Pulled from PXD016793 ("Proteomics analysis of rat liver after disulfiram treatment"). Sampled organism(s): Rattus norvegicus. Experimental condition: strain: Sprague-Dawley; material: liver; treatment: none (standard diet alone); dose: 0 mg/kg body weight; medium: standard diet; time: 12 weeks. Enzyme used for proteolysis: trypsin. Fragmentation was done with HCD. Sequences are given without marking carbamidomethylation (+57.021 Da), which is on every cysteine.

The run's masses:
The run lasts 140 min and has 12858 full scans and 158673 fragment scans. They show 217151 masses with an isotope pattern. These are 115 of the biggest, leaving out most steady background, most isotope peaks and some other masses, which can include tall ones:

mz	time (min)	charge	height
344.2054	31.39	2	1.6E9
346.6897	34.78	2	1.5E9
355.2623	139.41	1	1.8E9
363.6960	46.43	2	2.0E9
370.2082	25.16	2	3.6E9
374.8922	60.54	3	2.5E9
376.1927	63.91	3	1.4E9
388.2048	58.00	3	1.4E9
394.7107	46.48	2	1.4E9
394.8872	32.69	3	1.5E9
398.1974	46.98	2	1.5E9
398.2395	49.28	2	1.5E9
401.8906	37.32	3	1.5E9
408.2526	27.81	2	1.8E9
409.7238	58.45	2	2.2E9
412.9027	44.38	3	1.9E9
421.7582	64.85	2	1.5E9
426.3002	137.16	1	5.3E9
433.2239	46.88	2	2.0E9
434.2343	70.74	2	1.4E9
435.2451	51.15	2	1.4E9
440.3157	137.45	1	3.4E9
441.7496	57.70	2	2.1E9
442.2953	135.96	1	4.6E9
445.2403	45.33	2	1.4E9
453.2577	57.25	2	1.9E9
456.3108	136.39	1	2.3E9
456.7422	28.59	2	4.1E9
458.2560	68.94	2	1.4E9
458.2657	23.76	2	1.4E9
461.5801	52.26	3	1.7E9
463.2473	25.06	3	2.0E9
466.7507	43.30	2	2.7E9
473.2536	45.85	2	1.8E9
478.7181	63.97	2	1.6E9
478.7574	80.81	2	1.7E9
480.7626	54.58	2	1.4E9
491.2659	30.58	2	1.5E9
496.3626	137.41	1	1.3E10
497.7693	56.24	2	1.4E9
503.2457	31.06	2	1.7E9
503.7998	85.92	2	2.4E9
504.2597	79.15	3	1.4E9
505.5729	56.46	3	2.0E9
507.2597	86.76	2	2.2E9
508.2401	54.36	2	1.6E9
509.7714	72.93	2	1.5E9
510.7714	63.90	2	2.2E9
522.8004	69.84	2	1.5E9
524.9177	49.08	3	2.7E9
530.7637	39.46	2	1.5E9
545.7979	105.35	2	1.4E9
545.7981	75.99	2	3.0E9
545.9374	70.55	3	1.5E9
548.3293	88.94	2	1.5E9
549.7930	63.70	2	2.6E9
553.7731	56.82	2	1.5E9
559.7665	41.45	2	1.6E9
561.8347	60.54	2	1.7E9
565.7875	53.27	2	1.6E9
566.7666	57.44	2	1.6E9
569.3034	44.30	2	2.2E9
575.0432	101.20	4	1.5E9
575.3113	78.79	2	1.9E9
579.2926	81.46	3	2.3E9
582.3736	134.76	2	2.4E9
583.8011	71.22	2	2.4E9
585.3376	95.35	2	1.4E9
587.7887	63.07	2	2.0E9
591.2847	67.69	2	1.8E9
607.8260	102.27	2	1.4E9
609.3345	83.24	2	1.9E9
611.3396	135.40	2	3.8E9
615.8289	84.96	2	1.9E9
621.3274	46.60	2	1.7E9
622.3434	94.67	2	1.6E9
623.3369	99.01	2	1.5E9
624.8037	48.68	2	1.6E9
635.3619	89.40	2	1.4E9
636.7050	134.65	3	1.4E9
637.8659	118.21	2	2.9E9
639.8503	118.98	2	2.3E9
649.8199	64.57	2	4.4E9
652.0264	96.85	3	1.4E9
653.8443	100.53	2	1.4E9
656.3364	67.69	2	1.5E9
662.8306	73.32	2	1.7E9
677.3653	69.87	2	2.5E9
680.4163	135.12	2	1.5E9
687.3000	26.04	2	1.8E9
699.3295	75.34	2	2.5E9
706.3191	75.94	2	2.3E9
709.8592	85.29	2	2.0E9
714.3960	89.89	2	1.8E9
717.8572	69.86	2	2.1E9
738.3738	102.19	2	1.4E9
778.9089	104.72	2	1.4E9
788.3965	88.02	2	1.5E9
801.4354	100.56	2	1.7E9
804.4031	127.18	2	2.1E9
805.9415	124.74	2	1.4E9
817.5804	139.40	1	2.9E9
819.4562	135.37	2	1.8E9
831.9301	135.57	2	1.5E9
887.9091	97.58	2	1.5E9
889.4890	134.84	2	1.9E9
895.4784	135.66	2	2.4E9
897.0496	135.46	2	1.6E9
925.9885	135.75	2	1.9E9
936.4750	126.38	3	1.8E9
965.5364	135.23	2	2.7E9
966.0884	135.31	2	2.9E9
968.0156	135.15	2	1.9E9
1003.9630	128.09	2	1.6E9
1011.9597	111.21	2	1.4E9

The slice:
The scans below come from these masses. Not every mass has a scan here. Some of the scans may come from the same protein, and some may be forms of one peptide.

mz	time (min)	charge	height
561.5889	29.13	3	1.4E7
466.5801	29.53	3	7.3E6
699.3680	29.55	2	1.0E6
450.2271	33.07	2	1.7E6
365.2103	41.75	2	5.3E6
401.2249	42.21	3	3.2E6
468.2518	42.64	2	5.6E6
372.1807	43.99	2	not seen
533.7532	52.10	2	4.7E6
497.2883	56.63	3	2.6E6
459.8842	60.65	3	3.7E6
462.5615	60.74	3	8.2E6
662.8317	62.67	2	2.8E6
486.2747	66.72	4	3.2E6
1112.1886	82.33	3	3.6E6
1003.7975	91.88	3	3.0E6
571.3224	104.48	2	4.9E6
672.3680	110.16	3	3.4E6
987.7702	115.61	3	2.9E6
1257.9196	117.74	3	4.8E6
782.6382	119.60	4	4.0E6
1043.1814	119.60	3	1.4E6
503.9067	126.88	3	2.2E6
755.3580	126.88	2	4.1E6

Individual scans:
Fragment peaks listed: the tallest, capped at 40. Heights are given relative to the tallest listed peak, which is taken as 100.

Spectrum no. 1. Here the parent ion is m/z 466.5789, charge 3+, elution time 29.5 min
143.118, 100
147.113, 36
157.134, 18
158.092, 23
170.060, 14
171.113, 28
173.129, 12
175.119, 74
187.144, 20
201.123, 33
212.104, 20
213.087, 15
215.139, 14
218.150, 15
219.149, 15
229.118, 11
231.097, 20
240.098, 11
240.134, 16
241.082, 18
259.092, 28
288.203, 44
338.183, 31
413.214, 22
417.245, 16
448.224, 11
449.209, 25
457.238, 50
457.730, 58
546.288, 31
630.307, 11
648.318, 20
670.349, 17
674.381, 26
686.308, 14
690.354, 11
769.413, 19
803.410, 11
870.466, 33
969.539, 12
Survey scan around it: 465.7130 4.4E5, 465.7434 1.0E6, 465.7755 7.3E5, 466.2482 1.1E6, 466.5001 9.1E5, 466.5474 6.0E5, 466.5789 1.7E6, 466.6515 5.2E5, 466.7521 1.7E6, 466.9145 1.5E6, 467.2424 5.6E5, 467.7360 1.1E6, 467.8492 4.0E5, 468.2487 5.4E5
Shortlist:
  AVEEVTVEKHEK (prob. 0.99)
From: Tight junction protein ZO-1 (Tjp1, A0A0G2K2P5)
Marked peaks: a2 (143.118); y1 (147.113); y7 (870.466); b2 (171.113); y3 (413.214); y6 (769.413); y5 (670.349); y8 (969.539)

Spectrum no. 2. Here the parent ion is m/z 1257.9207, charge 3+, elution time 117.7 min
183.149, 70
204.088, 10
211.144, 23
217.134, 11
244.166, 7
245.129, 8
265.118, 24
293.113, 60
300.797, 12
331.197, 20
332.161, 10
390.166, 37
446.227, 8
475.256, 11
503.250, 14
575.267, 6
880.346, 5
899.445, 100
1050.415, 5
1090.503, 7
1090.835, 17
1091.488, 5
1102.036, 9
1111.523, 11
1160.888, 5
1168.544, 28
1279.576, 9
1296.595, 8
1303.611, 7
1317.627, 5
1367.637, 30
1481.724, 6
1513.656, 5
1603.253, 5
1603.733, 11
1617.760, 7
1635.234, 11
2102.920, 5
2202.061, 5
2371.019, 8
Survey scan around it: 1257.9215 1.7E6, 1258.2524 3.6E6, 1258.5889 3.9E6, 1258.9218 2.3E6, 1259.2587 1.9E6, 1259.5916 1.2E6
Shortlist:
  YEPIPFSASM[Oxidation]NESTPTGITDHIAQGPDPNLEDSPK (prob. 0.90)
From: OCIA domain-containing protein 1 (Ociad1, Q5XIG4)
Marked peaks: y8 (899.445); int. PI-28 (183.149); b2 (293.113); b3 (390.166); y13 (1367.637); y11 (1168.544); a2 (265.118); int. PI (211.144); y3 (331.197); b4 (503.250); y31^2 (1635.234); y10 (1111.523); a4 (475.256); b15-64 (1603.733); int. PF-28 (217.134); int. PFS (332.161); y12-17 (1279.576); y12 (1296.595); y4 (446.227); int. PF (245.129); y2 (244.166); y5 (575.267); y31-64^2 (1603.253); y21 (2202.061)

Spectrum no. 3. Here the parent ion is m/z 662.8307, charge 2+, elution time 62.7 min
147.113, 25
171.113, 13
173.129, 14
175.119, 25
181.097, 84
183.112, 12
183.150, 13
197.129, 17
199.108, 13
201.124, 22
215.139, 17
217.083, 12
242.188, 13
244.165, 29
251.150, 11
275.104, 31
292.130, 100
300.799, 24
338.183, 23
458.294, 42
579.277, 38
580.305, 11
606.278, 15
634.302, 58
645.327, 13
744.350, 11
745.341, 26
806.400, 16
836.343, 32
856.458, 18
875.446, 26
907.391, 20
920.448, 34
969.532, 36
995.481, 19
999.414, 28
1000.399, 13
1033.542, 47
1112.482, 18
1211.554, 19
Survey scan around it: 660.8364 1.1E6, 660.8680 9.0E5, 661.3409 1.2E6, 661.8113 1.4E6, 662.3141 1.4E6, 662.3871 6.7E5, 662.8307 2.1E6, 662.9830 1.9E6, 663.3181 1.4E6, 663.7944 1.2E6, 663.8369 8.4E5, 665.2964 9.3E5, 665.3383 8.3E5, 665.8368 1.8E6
Shortlist:
  YQINNISTM[Oxidation]PK (prob. 0.99)
From: Tight junction protein ZO-1 (Tjp1, A0A0G2K2P5)
Marked peaks: b2 (292.130); y9 (1033.542); y5 (579.277); y9-64 (969.532); y8 (920.448); b2-17 (275.104); y2 (244.165); y1 (147.113); y7 (806.400)

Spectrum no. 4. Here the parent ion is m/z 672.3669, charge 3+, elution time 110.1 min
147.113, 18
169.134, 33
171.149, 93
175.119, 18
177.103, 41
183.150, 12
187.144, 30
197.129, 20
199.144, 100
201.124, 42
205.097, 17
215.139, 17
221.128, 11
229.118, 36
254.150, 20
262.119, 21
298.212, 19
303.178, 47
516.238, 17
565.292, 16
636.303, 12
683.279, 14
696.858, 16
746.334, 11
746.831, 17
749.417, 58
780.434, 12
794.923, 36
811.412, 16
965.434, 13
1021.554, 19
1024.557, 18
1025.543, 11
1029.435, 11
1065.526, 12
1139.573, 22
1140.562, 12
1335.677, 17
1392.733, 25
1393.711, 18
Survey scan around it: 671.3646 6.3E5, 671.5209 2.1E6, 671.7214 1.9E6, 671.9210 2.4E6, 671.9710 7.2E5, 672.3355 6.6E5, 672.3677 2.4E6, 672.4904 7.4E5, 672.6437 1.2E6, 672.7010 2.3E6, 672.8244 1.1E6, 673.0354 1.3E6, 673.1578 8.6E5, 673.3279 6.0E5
Shortlist:
  VVVEPVGPVDFQPETFKK (prob. 0.99)
From: Large ribosomal subunit protein mL37 (Mrpl37, Q6AXT0)
Marked peaks: b2 (199.144); a2 (171.149); y6 (749.417); int. VE-28 (201.124); y14^2 (794.923); int. VE (229.118); int. PV-28 (169.134); y9 (1139.573); int. PVG (254.150); int. PV (197.129); b3 (298.212); y8 (1024.557); y1 (147.113); y12^2 (696.858)

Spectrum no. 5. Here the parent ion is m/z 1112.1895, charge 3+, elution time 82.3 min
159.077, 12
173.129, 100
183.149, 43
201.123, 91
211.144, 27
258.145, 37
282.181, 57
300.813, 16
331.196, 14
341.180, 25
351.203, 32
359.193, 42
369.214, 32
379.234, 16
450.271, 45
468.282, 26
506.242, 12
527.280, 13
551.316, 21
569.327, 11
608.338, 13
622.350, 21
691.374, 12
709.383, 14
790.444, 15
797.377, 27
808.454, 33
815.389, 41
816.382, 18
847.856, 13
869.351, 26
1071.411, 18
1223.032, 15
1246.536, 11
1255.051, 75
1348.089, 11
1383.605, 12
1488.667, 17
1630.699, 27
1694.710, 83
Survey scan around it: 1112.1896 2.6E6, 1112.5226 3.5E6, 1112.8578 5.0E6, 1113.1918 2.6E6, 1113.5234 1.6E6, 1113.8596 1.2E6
Shortlist:
  TVGTPIASVPGSTNTGTVPGPEKDSDSM[Oxidation]ETEEK (prob. 0.90)
From: 26S proteasome non-ATPase regulatory subunit 1 (Psmd1, O88761)
Marked peaks: a2 (173.129); b2 (201.123); y15 (1694.710); y24^2 (1255.051); int. PIA (282.181); int. PI-28 (183.149); b4 (359.193); b3 (258.145); b9-18 (808.454); int. GTPI (369.214); int. VPGP (351.203); y15-64 (1630.699); int. PI (211.144); y7 (869.351); int. PIASV (468.282); b4-18 (341.180); b6-18 (551.316); b7-18 (622.350); y9 (1071.411); y29^2 (1488.667); b8-18 (709.383); a4 (331.196); y15^2 (847.856); y27^2 (1383.605); y4 (506.242); int. GT (159.077); y26^2 (1348.089); y24-17^2 (1246.536); b6 (569.327)

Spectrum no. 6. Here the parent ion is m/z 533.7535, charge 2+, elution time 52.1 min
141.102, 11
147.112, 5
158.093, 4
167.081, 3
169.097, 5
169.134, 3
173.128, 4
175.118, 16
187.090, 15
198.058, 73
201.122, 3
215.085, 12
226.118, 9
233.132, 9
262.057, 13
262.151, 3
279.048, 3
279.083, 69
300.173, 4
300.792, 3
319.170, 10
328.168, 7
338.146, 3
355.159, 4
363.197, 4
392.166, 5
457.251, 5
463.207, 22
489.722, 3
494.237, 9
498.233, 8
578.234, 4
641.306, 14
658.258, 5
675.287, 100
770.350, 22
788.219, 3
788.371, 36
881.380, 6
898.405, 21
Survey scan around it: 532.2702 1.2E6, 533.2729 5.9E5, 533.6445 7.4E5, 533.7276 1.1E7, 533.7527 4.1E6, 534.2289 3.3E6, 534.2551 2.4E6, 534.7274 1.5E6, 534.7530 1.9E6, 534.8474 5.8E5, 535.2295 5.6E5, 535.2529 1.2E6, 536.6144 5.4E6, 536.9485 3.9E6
Shortlist:
  APQEFMTSR (prob. 0.99)
From: ADP-dependent glucokinase (Adpgk, G3V784)
Marked peaks: y6 (770.350); y7 (898.405); y1 (175.118); y5 (641.306); a2 (141.102); y4 (494.237); y8^2 (498.233); y7-17 (881.380); b2 (169.097); y1-17 (158.093); y3 (363.197); int. PQE (355.159); y8-17^2 (489.722); y2 (262.151)
Likely interfering peptide: M[Oxidation]MIPDCQR, charge 2, m/z 533.73; its peaks: b2 (279.083); b3 (392.166); y3 (463.207); y4 (578.234); y5 (675.287); y6 (788.371)

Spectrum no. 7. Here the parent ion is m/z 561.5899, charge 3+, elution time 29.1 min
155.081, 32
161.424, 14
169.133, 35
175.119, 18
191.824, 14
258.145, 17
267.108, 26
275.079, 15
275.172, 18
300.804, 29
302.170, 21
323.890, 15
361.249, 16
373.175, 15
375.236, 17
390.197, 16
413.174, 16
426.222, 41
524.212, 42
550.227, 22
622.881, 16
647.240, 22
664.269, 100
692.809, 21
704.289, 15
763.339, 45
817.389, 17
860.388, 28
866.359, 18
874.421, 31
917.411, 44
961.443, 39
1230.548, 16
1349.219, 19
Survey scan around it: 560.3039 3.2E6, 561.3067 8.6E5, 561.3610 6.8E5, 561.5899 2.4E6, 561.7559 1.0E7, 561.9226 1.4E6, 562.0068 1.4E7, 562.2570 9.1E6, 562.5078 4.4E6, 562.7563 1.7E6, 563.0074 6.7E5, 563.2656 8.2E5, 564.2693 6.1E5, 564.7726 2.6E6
Shortlist:
  HEEQPTSGYEVHNR (prob. 0.99)
From: Tight junction protein ZO-1 (Tjp1, A0A0G2K2P5)
Marked peaks: b4 (524.212); y3 (426.222); y8 (961.443); y7 (874.421); b2 (267.108); y1 (175.119); b8 (866.359); y6 (817.389); b6-18 (704.289)

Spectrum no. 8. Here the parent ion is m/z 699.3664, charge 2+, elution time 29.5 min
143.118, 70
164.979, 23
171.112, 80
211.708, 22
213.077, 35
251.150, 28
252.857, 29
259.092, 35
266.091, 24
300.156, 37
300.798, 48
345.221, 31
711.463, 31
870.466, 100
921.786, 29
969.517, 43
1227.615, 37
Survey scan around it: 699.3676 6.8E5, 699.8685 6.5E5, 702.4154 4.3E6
Shortlist:
  AVEEVTVEKHEK (prob. 0.90)
From: Tight junction protein ZO-1 (Tjp1, A0A0G2K2P5)
Marked peaks: y7 (870.466); b2 (171.112); a2 (143.118); b3 (300.156); y10 (1227.615); int. EE (259.092)

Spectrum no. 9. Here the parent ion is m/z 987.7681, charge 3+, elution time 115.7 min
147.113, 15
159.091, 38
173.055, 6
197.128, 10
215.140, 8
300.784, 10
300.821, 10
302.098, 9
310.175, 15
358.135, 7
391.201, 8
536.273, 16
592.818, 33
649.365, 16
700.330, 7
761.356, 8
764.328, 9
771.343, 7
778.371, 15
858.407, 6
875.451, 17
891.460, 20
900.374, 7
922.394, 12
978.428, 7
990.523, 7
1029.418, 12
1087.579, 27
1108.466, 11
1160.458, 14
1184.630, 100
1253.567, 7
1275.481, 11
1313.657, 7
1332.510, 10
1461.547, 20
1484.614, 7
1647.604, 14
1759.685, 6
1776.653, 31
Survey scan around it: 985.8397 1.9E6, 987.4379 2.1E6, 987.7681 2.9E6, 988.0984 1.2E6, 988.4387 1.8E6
Shortlist: not identified
Seems to contain ions of: KPEDWDEEMDGEWEPPVIQNPEYK, charge 3, m/z 987.44; its peaks: y1 (147.113); y2 (310.175); y4 (536.273); y6 (778.371); y7 (891.460); b7 (900.374); y8 (990.523); b8 (1029.418); y9 (1087.579); b9 (1160.458); y10 (1184.630); b10 (1275.481); b11 (1332.510); b12 (1461.547)

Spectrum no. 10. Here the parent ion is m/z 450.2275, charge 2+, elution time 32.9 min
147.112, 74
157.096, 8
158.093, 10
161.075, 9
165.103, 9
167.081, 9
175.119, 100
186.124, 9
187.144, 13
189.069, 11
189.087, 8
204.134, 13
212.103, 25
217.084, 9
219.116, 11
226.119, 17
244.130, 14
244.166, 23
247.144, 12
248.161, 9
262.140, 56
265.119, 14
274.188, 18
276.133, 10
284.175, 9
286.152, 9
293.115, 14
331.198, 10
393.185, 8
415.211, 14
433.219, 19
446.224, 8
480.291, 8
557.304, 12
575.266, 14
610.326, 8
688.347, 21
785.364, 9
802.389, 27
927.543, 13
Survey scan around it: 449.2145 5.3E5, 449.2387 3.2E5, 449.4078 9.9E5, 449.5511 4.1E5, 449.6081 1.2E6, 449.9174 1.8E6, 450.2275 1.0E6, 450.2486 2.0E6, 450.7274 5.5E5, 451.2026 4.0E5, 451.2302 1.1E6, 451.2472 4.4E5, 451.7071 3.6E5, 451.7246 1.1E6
Against scan 2, this peptide measures about 2872.30 Da lighter. Recurring here: that scan's y2, y3, y4 and y5.
Shortlist:
  PNLEDSPK (prob. 0.99)
From: OCIA domain-containing protein 1 (Ociad1, Q5XIG4)
Marked peaks: y1 (147.112); y7 (802.389); b2 (212.103); y2 (244.166); y6 (688.347); y5 (575.266); y3 (331.198); y7-17 (785.364); y4 (446.224); y7-17^2 (393.185)

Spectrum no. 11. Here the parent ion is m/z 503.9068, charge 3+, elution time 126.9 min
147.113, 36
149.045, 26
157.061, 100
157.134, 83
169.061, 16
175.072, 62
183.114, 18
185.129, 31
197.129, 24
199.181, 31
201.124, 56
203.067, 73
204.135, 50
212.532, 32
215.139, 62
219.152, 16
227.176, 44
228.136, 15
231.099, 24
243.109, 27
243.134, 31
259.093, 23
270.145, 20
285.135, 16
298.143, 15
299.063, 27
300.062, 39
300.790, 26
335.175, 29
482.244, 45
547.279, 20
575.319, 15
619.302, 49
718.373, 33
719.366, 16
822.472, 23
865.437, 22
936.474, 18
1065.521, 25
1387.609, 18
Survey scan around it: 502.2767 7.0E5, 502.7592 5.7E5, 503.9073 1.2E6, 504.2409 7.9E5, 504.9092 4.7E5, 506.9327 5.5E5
Shortlist:
  SDLEEAFVHFMGK (prob. 0.99)
From: ADP-dependent glucokinase (Adpgk, G3V784)
Marked peaks: b2 (203.067); a2 (175.072); y2 (204.135); y5 (619.302); y4 (482.244); y1 (147.113); y6 (718.373); y3 (335.175); y9 (1065.521); y7 (865.437); y8 (936.474); b3-18 (298.143)

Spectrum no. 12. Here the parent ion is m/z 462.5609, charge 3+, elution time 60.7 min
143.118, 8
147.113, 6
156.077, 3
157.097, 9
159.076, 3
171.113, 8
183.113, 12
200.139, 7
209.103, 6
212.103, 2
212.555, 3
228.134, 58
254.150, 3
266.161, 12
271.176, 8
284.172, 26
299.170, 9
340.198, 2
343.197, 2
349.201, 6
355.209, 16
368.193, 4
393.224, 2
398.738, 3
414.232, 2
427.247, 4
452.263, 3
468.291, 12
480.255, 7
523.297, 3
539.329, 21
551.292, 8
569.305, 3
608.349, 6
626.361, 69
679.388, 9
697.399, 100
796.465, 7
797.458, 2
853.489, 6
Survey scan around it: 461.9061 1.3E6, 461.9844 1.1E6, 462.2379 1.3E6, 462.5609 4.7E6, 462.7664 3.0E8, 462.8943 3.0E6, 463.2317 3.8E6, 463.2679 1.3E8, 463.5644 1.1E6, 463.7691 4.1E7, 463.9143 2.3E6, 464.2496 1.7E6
Shortlist:
  INSLMDEDIAHK (prob. 0.60)
  none of these (prob. 0.40)
From: Glutamate receptor ionotropic, delta-1 (Grid1, Q62640), if the peptide is right
Marked peaks: b2 (228.134); y2 (284.172); y3 (355.209); y4 (468.291); y2-18 (266.161); a2 (200.139); y1 (147.113)

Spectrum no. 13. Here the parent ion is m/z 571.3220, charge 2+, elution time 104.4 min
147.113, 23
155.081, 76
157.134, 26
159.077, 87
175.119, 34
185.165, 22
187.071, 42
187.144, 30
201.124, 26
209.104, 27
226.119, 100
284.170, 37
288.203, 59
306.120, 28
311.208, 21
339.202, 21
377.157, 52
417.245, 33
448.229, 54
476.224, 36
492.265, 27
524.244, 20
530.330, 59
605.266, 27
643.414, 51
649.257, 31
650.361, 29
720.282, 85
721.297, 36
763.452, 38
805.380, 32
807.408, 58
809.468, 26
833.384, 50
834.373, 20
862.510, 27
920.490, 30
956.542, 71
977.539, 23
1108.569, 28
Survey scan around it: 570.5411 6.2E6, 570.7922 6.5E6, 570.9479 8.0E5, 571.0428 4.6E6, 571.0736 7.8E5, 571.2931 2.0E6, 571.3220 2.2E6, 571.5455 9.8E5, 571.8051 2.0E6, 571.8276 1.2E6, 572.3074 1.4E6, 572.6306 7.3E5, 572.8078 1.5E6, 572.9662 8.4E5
Shortlist: not identified

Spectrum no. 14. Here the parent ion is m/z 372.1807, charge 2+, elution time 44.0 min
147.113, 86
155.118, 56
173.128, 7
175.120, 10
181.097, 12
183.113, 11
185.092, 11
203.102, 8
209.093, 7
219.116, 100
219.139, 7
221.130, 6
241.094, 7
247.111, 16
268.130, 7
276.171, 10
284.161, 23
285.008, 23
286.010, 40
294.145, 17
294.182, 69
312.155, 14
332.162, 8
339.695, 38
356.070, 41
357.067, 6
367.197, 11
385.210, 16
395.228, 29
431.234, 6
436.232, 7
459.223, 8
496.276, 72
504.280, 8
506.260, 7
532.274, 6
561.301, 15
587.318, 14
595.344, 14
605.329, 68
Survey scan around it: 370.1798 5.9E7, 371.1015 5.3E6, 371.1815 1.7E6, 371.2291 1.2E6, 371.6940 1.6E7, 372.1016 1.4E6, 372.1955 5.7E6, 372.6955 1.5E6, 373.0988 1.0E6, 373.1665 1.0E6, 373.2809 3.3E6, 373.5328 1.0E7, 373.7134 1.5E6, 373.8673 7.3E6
Shortlist: no peptide assigned

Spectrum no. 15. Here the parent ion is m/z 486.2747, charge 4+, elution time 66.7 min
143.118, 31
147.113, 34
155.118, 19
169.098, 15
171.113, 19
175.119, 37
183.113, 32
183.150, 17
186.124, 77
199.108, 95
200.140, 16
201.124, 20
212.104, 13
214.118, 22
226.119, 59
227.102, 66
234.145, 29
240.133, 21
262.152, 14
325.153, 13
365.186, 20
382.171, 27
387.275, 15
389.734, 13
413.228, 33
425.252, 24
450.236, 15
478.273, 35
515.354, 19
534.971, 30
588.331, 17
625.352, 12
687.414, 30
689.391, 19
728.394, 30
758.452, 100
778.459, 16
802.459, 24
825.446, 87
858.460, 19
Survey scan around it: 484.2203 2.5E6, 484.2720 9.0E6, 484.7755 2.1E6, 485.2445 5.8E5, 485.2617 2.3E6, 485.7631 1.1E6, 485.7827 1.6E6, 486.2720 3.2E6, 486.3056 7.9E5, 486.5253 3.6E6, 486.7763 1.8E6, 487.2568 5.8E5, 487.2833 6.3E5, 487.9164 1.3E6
Shortlist:
  LPEPQKPQAKPPEDIVR (prob. 0.90)
From: Tight junction protein ZO-1 (Tjp1, A0A0G2K2P5)
Marked peaks: y7 (825.446); y1 (175.119); y7^2 (413.228); y6 (728.394); y14^3 (534.971); int. KPQA (425.252); y12^2 (689.391); a2 (183.150); y3 (387.275); y11^2 (625.352)

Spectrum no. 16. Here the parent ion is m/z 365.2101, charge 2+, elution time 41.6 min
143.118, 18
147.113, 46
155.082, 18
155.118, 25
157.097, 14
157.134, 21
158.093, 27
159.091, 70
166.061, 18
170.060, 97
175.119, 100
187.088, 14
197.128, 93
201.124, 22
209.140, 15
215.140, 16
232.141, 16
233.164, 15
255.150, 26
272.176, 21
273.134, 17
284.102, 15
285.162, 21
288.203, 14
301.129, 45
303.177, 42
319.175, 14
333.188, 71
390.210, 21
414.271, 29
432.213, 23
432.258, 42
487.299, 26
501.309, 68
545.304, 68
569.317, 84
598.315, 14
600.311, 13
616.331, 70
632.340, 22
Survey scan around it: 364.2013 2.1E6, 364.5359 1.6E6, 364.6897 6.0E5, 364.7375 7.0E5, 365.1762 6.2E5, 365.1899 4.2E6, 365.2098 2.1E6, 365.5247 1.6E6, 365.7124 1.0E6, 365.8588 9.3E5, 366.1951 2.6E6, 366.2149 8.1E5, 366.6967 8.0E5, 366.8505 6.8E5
Shortlist:
  IDSPGLK (prob. 0.98)
From: Tight junction protein ZO-1 (Tjp1, A0A0G2K2P5)
Marked peaks: y6 (616.331); y5 (501.309); y1 (147.113); y4 (414.271); a2 (201.124); y6-18 (598.315)

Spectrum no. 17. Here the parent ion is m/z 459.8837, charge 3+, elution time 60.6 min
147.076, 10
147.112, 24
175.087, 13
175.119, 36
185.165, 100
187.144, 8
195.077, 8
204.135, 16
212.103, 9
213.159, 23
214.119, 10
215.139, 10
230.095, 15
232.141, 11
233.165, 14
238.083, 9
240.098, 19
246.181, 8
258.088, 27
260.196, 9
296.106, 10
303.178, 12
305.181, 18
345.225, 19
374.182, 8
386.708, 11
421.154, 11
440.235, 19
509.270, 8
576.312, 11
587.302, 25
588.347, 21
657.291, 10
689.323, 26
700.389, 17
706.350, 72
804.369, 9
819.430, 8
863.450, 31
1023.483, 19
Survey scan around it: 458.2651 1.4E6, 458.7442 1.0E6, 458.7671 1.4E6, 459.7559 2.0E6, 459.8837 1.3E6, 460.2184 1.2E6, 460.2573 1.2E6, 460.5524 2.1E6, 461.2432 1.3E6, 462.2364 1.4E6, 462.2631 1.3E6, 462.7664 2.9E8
Shortlist:
  EQPCYIFHQR (prob. 0.99)
From: Large ribosomal subunit protein mL37 (Mrpl37, Q6AXT0)
Marked peaks: y1 (175.119); y6 (863.450); parent^2 (689.323); y4 (587.302); y7 (1023.483); b2-18 (240.098); y3 (440.235); y5 (700.389); y2 (303.178); int. PCY (421.154); y8^3 (374.182)

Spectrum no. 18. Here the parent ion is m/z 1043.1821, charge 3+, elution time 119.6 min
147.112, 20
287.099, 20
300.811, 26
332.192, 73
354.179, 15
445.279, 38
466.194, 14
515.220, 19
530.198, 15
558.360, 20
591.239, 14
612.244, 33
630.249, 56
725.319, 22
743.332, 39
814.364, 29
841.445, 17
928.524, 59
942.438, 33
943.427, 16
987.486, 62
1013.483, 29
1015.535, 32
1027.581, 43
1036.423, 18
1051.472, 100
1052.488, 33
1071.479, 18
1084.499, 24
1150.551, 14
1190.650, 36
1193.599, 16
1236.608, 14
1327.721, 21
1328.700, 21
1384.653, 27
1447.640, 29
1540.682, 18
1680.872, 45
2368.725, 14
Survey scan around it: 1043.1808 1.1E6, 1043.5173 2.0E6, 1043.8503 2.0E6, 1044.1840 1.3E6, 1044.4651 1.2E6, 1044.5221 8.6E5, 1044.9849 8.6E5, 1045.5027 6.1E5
Shortlist:
  ETFHDIAQAASEFPGAQHYVGGNAALIGQK (prob. 0.99)
From: ADP-dependent glucokinase (Adpgk, G3V784)
Marked peaks: y3 (332.192); y10 (928.524); b5 (630.249); y17 (1680.872); y11 (1027.581); b6 (743.332); y4 (445.279); y12 (1190.650); b8 (942.438); b5-18 (612.244); b13 (1447.640); b7 (814.364); b9 (1013.483); b10 (1084.499); b6-18 (725.319); y13 (1327.721); y5 (558.360); y1 (147.112); b4 (515.220)

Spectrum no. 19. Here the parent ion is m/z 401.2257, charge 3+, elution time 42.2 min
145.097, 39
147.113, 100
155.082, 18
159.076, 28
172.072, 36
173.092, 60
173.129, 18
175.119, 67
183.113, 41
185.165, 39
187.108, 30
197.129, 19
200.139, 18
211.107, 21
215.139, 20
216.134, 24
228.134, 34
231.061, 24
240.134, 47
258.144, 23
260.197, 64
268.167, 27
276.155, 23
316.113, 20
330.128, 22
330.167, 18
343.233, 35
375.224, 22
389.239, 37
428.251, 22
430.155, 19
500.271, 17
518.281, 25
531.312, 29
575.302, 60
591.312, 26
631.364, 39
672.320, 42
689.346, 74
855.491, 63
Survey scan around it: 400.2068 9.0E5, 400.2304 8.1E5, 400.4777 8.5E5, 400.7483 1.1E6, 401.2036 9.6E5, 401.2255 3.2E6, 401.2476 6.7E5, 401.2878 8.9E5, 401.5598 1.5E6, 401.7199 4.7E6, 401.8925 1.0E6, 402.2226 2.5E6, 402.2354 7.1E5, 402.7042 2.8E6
Shortlist:
  MSKPGAVSTPVK (prob. 0.90)
From: Tight junction protein ZO-1 (Tjp1, A0A0G2K2P5)
Marked peaks: y1 (147.113); y9 (855.491); y3 (343.233); y5 (531.312); y9^2 (428.251)

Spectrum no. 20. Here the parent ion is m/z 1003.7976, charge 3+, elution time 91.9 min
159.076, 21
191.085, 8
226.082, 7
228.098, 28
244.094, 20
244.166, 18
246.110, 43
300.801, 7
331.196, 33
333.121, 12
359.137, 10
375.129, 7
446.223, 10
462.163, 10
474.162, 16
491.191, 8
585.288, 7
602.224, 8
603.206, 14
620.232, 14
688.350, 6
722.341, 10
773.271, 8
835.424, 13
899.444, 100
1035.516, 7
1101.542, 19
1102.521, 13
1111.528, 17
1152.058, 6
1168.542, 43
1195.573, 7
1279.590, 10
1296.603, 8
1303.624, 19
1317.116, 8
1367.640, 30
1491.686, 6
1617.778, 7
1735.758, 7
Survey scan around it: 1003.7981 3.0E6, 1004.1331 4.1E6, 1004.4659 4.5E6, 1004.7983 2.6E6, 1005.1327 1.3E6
Relative to scan 10, the neutral mass is about 2109.93 Da heavier. Shared peaks include that scan's y2, y3, y4 and y6.
Shortlist:
  SASMNESTPTGITDHIAQGPDPNLEDSPK (prob. 0.99)
From: OCIA domain-containing protein 1 (Ociad1, Q5XIG4)
Marked peaks: y8 (899.444); y11 (1168.542); b3 (246.110); y3 (331.196); y13 (1367.640); b3-18 (228.098); b2 (159.076); int. NE (244.094); y21^2 (1101.542); y2 (244.166); y10 (1111.528); b5-17 (474.162); b6 (620.232); b6-17 (603.206); int. SMN (333.121); y4 (446.223); b4-18 (359.137); int. SMNE (462.163); b5 (491.191); y25^2 (1317.116); b6-18 (602.224); y12 (1296.603); y23^2 (1195.573); int. PTGITD (585.288); int. NE-18 (226.082); int. MNE (375.129); y15 (1617.778); y6 (688.350); y22^2 (1152.058)

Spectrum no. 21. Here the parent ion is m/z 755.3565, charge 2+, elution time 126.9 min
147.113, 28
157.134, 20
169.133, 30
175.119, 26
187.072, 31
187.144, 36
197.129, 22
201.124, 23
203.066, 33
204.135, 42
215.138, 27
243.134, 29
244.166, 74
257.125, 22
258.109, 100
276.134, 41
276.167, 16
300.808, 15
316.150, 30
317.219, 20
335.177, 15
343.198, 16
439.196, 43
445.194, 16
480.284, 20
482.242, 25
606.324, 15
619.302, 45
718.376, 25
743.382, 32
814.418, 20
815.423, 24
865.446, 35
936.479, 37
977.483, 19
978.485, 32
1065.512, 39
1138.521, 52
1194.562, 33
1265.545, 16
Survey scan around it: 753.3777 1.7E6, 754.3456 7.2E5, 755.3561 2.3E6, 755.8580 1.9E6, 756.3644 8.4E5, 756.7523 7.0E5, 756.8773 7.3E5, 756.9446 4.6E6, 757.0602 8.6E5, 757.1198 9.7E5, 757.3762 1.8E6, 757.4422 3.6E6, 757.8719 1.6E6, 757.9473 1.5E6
Same neutral mass as scan 11, at another charge and at about the same time. Shared peaks include scan 11's y2, y3, y4, y5, y6, y7, y8 and y9.
Shortlist:
  SDLEEAFVHFMGK (prob. 0.99)
From: ADP-dependent glucokinase (Adpgk, G3V784)
Marked peaks: y5 (619.302); y2 (204.135); y9 (1065.512); y8 (936.479); y7 (865.446); y10 (1194.562); b2 (203.066); b3 (316.150); y1 (147.113); y4 (482.242); y6 (718.376); b4 (445.194); y3 (335.177)

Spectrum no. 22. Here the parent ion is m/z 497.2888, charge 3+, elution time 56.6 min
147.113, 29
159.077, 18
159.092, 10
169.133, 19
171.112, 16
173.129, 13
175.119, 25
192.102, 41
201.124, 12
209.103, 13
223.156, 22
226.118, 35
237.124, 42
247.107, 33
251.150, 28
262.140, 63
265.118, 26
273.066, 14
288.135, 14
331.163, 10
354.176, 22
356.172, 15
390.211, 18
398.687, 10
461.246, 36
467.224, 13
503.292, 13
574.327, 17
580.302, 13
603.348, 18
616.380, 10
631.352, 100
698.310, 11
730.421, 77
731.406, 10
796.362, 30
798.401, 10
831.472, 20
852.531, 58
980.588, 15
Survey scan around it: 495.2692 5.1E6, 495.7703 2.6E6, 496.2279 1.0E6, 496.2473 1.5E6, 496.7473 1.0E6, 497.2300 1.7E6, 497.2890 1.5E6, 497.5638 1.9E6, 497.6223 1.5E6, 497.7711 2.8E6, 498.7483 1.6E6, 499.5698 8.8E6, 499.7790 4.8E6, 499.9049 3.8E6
Shortlist:
  LGNPQQPEKPLIR (prob. 0.90)
From: Double-strand break repair protein MRE11 (Mre11, Q9JIM0)
Marked peaks: y7 (852.531); y1 (175.119); y10^2 (603.348); b2 (171.112); y8 (980.588)
Likely interfering peptide: YTVGLGQTR, charge 2, m/z 497.77; its peaks: b2 (265.118); y4 (461.246); y5 (574.327); y6 (631.352); y7 (730.421); y8 (831.472)

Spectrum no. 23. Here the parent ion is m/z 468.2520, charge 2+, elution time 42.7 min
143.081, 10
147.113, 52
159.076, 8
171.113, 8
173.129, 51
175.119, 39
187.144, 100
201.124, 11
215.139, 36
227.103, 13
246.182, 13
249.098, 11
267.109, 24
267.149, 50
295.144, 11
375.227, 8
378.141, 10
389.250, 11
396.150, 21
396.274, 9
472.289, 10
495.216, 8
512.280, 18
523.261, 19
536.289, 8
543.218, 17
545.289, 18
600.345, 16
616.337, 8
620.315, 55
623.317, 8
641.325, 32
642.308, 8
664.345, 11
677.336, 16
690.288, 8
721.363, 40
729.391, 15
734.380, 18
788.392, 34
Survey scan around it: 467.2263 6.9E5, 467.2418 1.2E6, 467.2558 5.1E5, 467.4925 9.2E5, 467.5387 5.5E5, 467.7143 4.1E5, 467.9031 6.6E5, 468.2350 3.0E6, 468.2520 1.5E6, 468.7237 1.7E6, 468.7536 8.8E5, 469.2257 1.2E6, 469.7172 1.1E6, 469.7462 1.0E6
Shortlist:
  TITPAYNR (prob. 0.98)
From: Tight junction protein ZO-1 (Tjp1, A0A0G2K2P5)
Marked peaks: a2 (187.144); y5 (620.315); y6 (721.363); y1 (175.119); b2 (215.139); y4 (523.261)

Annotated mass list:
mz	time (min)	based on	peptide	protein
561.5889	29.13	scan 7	HEEQPTSGYEVHNR	Tjp1
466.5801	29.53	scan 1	AVEEVTVEKHEK	Tjp1
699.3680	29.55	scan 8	AVEEVTVEKHEK	Tjp1
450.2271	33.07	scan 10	PNLEDSPK	Ociad1
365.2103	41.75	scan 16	IDSPGLK	Tjp1
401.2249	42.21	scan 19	MSKPGAVSTPVK	Tjp1
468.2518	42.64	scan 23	TITPAYNR	Tjp1
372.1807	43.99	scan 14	unknown	-
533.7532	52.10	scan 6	APQEFMTSR	Adpgk
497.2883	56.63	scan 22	LGNPQQPEKPLIR	Mre11
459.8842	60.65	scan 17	EQPCYIFHQR	Mrpl37
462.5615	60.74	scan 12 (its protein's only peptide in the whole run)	INSLMDEDIAHK (uncertain)	Grid1, if the peptide is right (rests on one peptide)
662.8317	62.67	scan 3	YQINNISTM[Oxidation]PK	Tjp1
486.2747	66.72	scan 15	LPEPQKPQAKPPEDIVR	Tjp1
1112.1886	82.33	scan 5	TVGTPIASVPGSTNTGTVPGPEKDSDSM[Oxidation]ETEEK	Psmd1
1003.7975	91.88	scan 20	SASMNESTPTGITDHIAQGPDPNLEDSPK	Ociad1
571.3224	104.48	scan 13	unknown	-
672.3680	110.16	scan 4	VVVEPVGPVDFQPETFKK	Mrpl37
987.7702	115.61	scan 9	unknown	-
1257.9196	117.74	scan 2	YEPIPFSASM[Oxidation]NESTPTGITDHIAQGPDPNLEDSPK	Ociad1
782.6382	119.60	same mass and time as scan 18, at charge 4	ETFHDIAQAASEFPGAQHYVGGNAALIGQK	Adpgk
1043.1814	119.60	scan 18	ETFHDIAQAASEFPGAQHYVGGNAALIGQK	Adpgk
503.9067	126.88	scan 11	SDLEEAFVHFMGK	Adpgk
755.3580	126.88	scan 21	SDLEEAFVHFMGK	Adpgk

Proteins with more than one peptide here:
- Scans 1, 3, 7, 8, 15, 16, 19 and 23: 7 peptides of Tight junction protein ZO-1 (Tjp1, A0A0G2K2P5). These scans cover residues 346-357, 366-377, 910-916, 1156-1169, 1325-1341, 1516-1523 and 1599-1609 of its 1765 residues.
- Scans 2, 10 and 20: 3 peptides of OCIA domain-containing protein 1 (Ociad1, Q5XIG4). These scans cover residues 161-195 of its 247 residues.
- Scans 4 and 17: 2 peptides of Large ribosomal subunit protein mL37 (Mrpl37, Q6AXT0). These scans cover residues 101-110 and 396-413 of its 423 residues.
- Scans 6, 11, 18 and 21: 3 peptides of ADP-dependent glucokinase (Adpgk, G3V784). These scans cover residues 113-125, 137-166 and 429-437 of its 496 residues.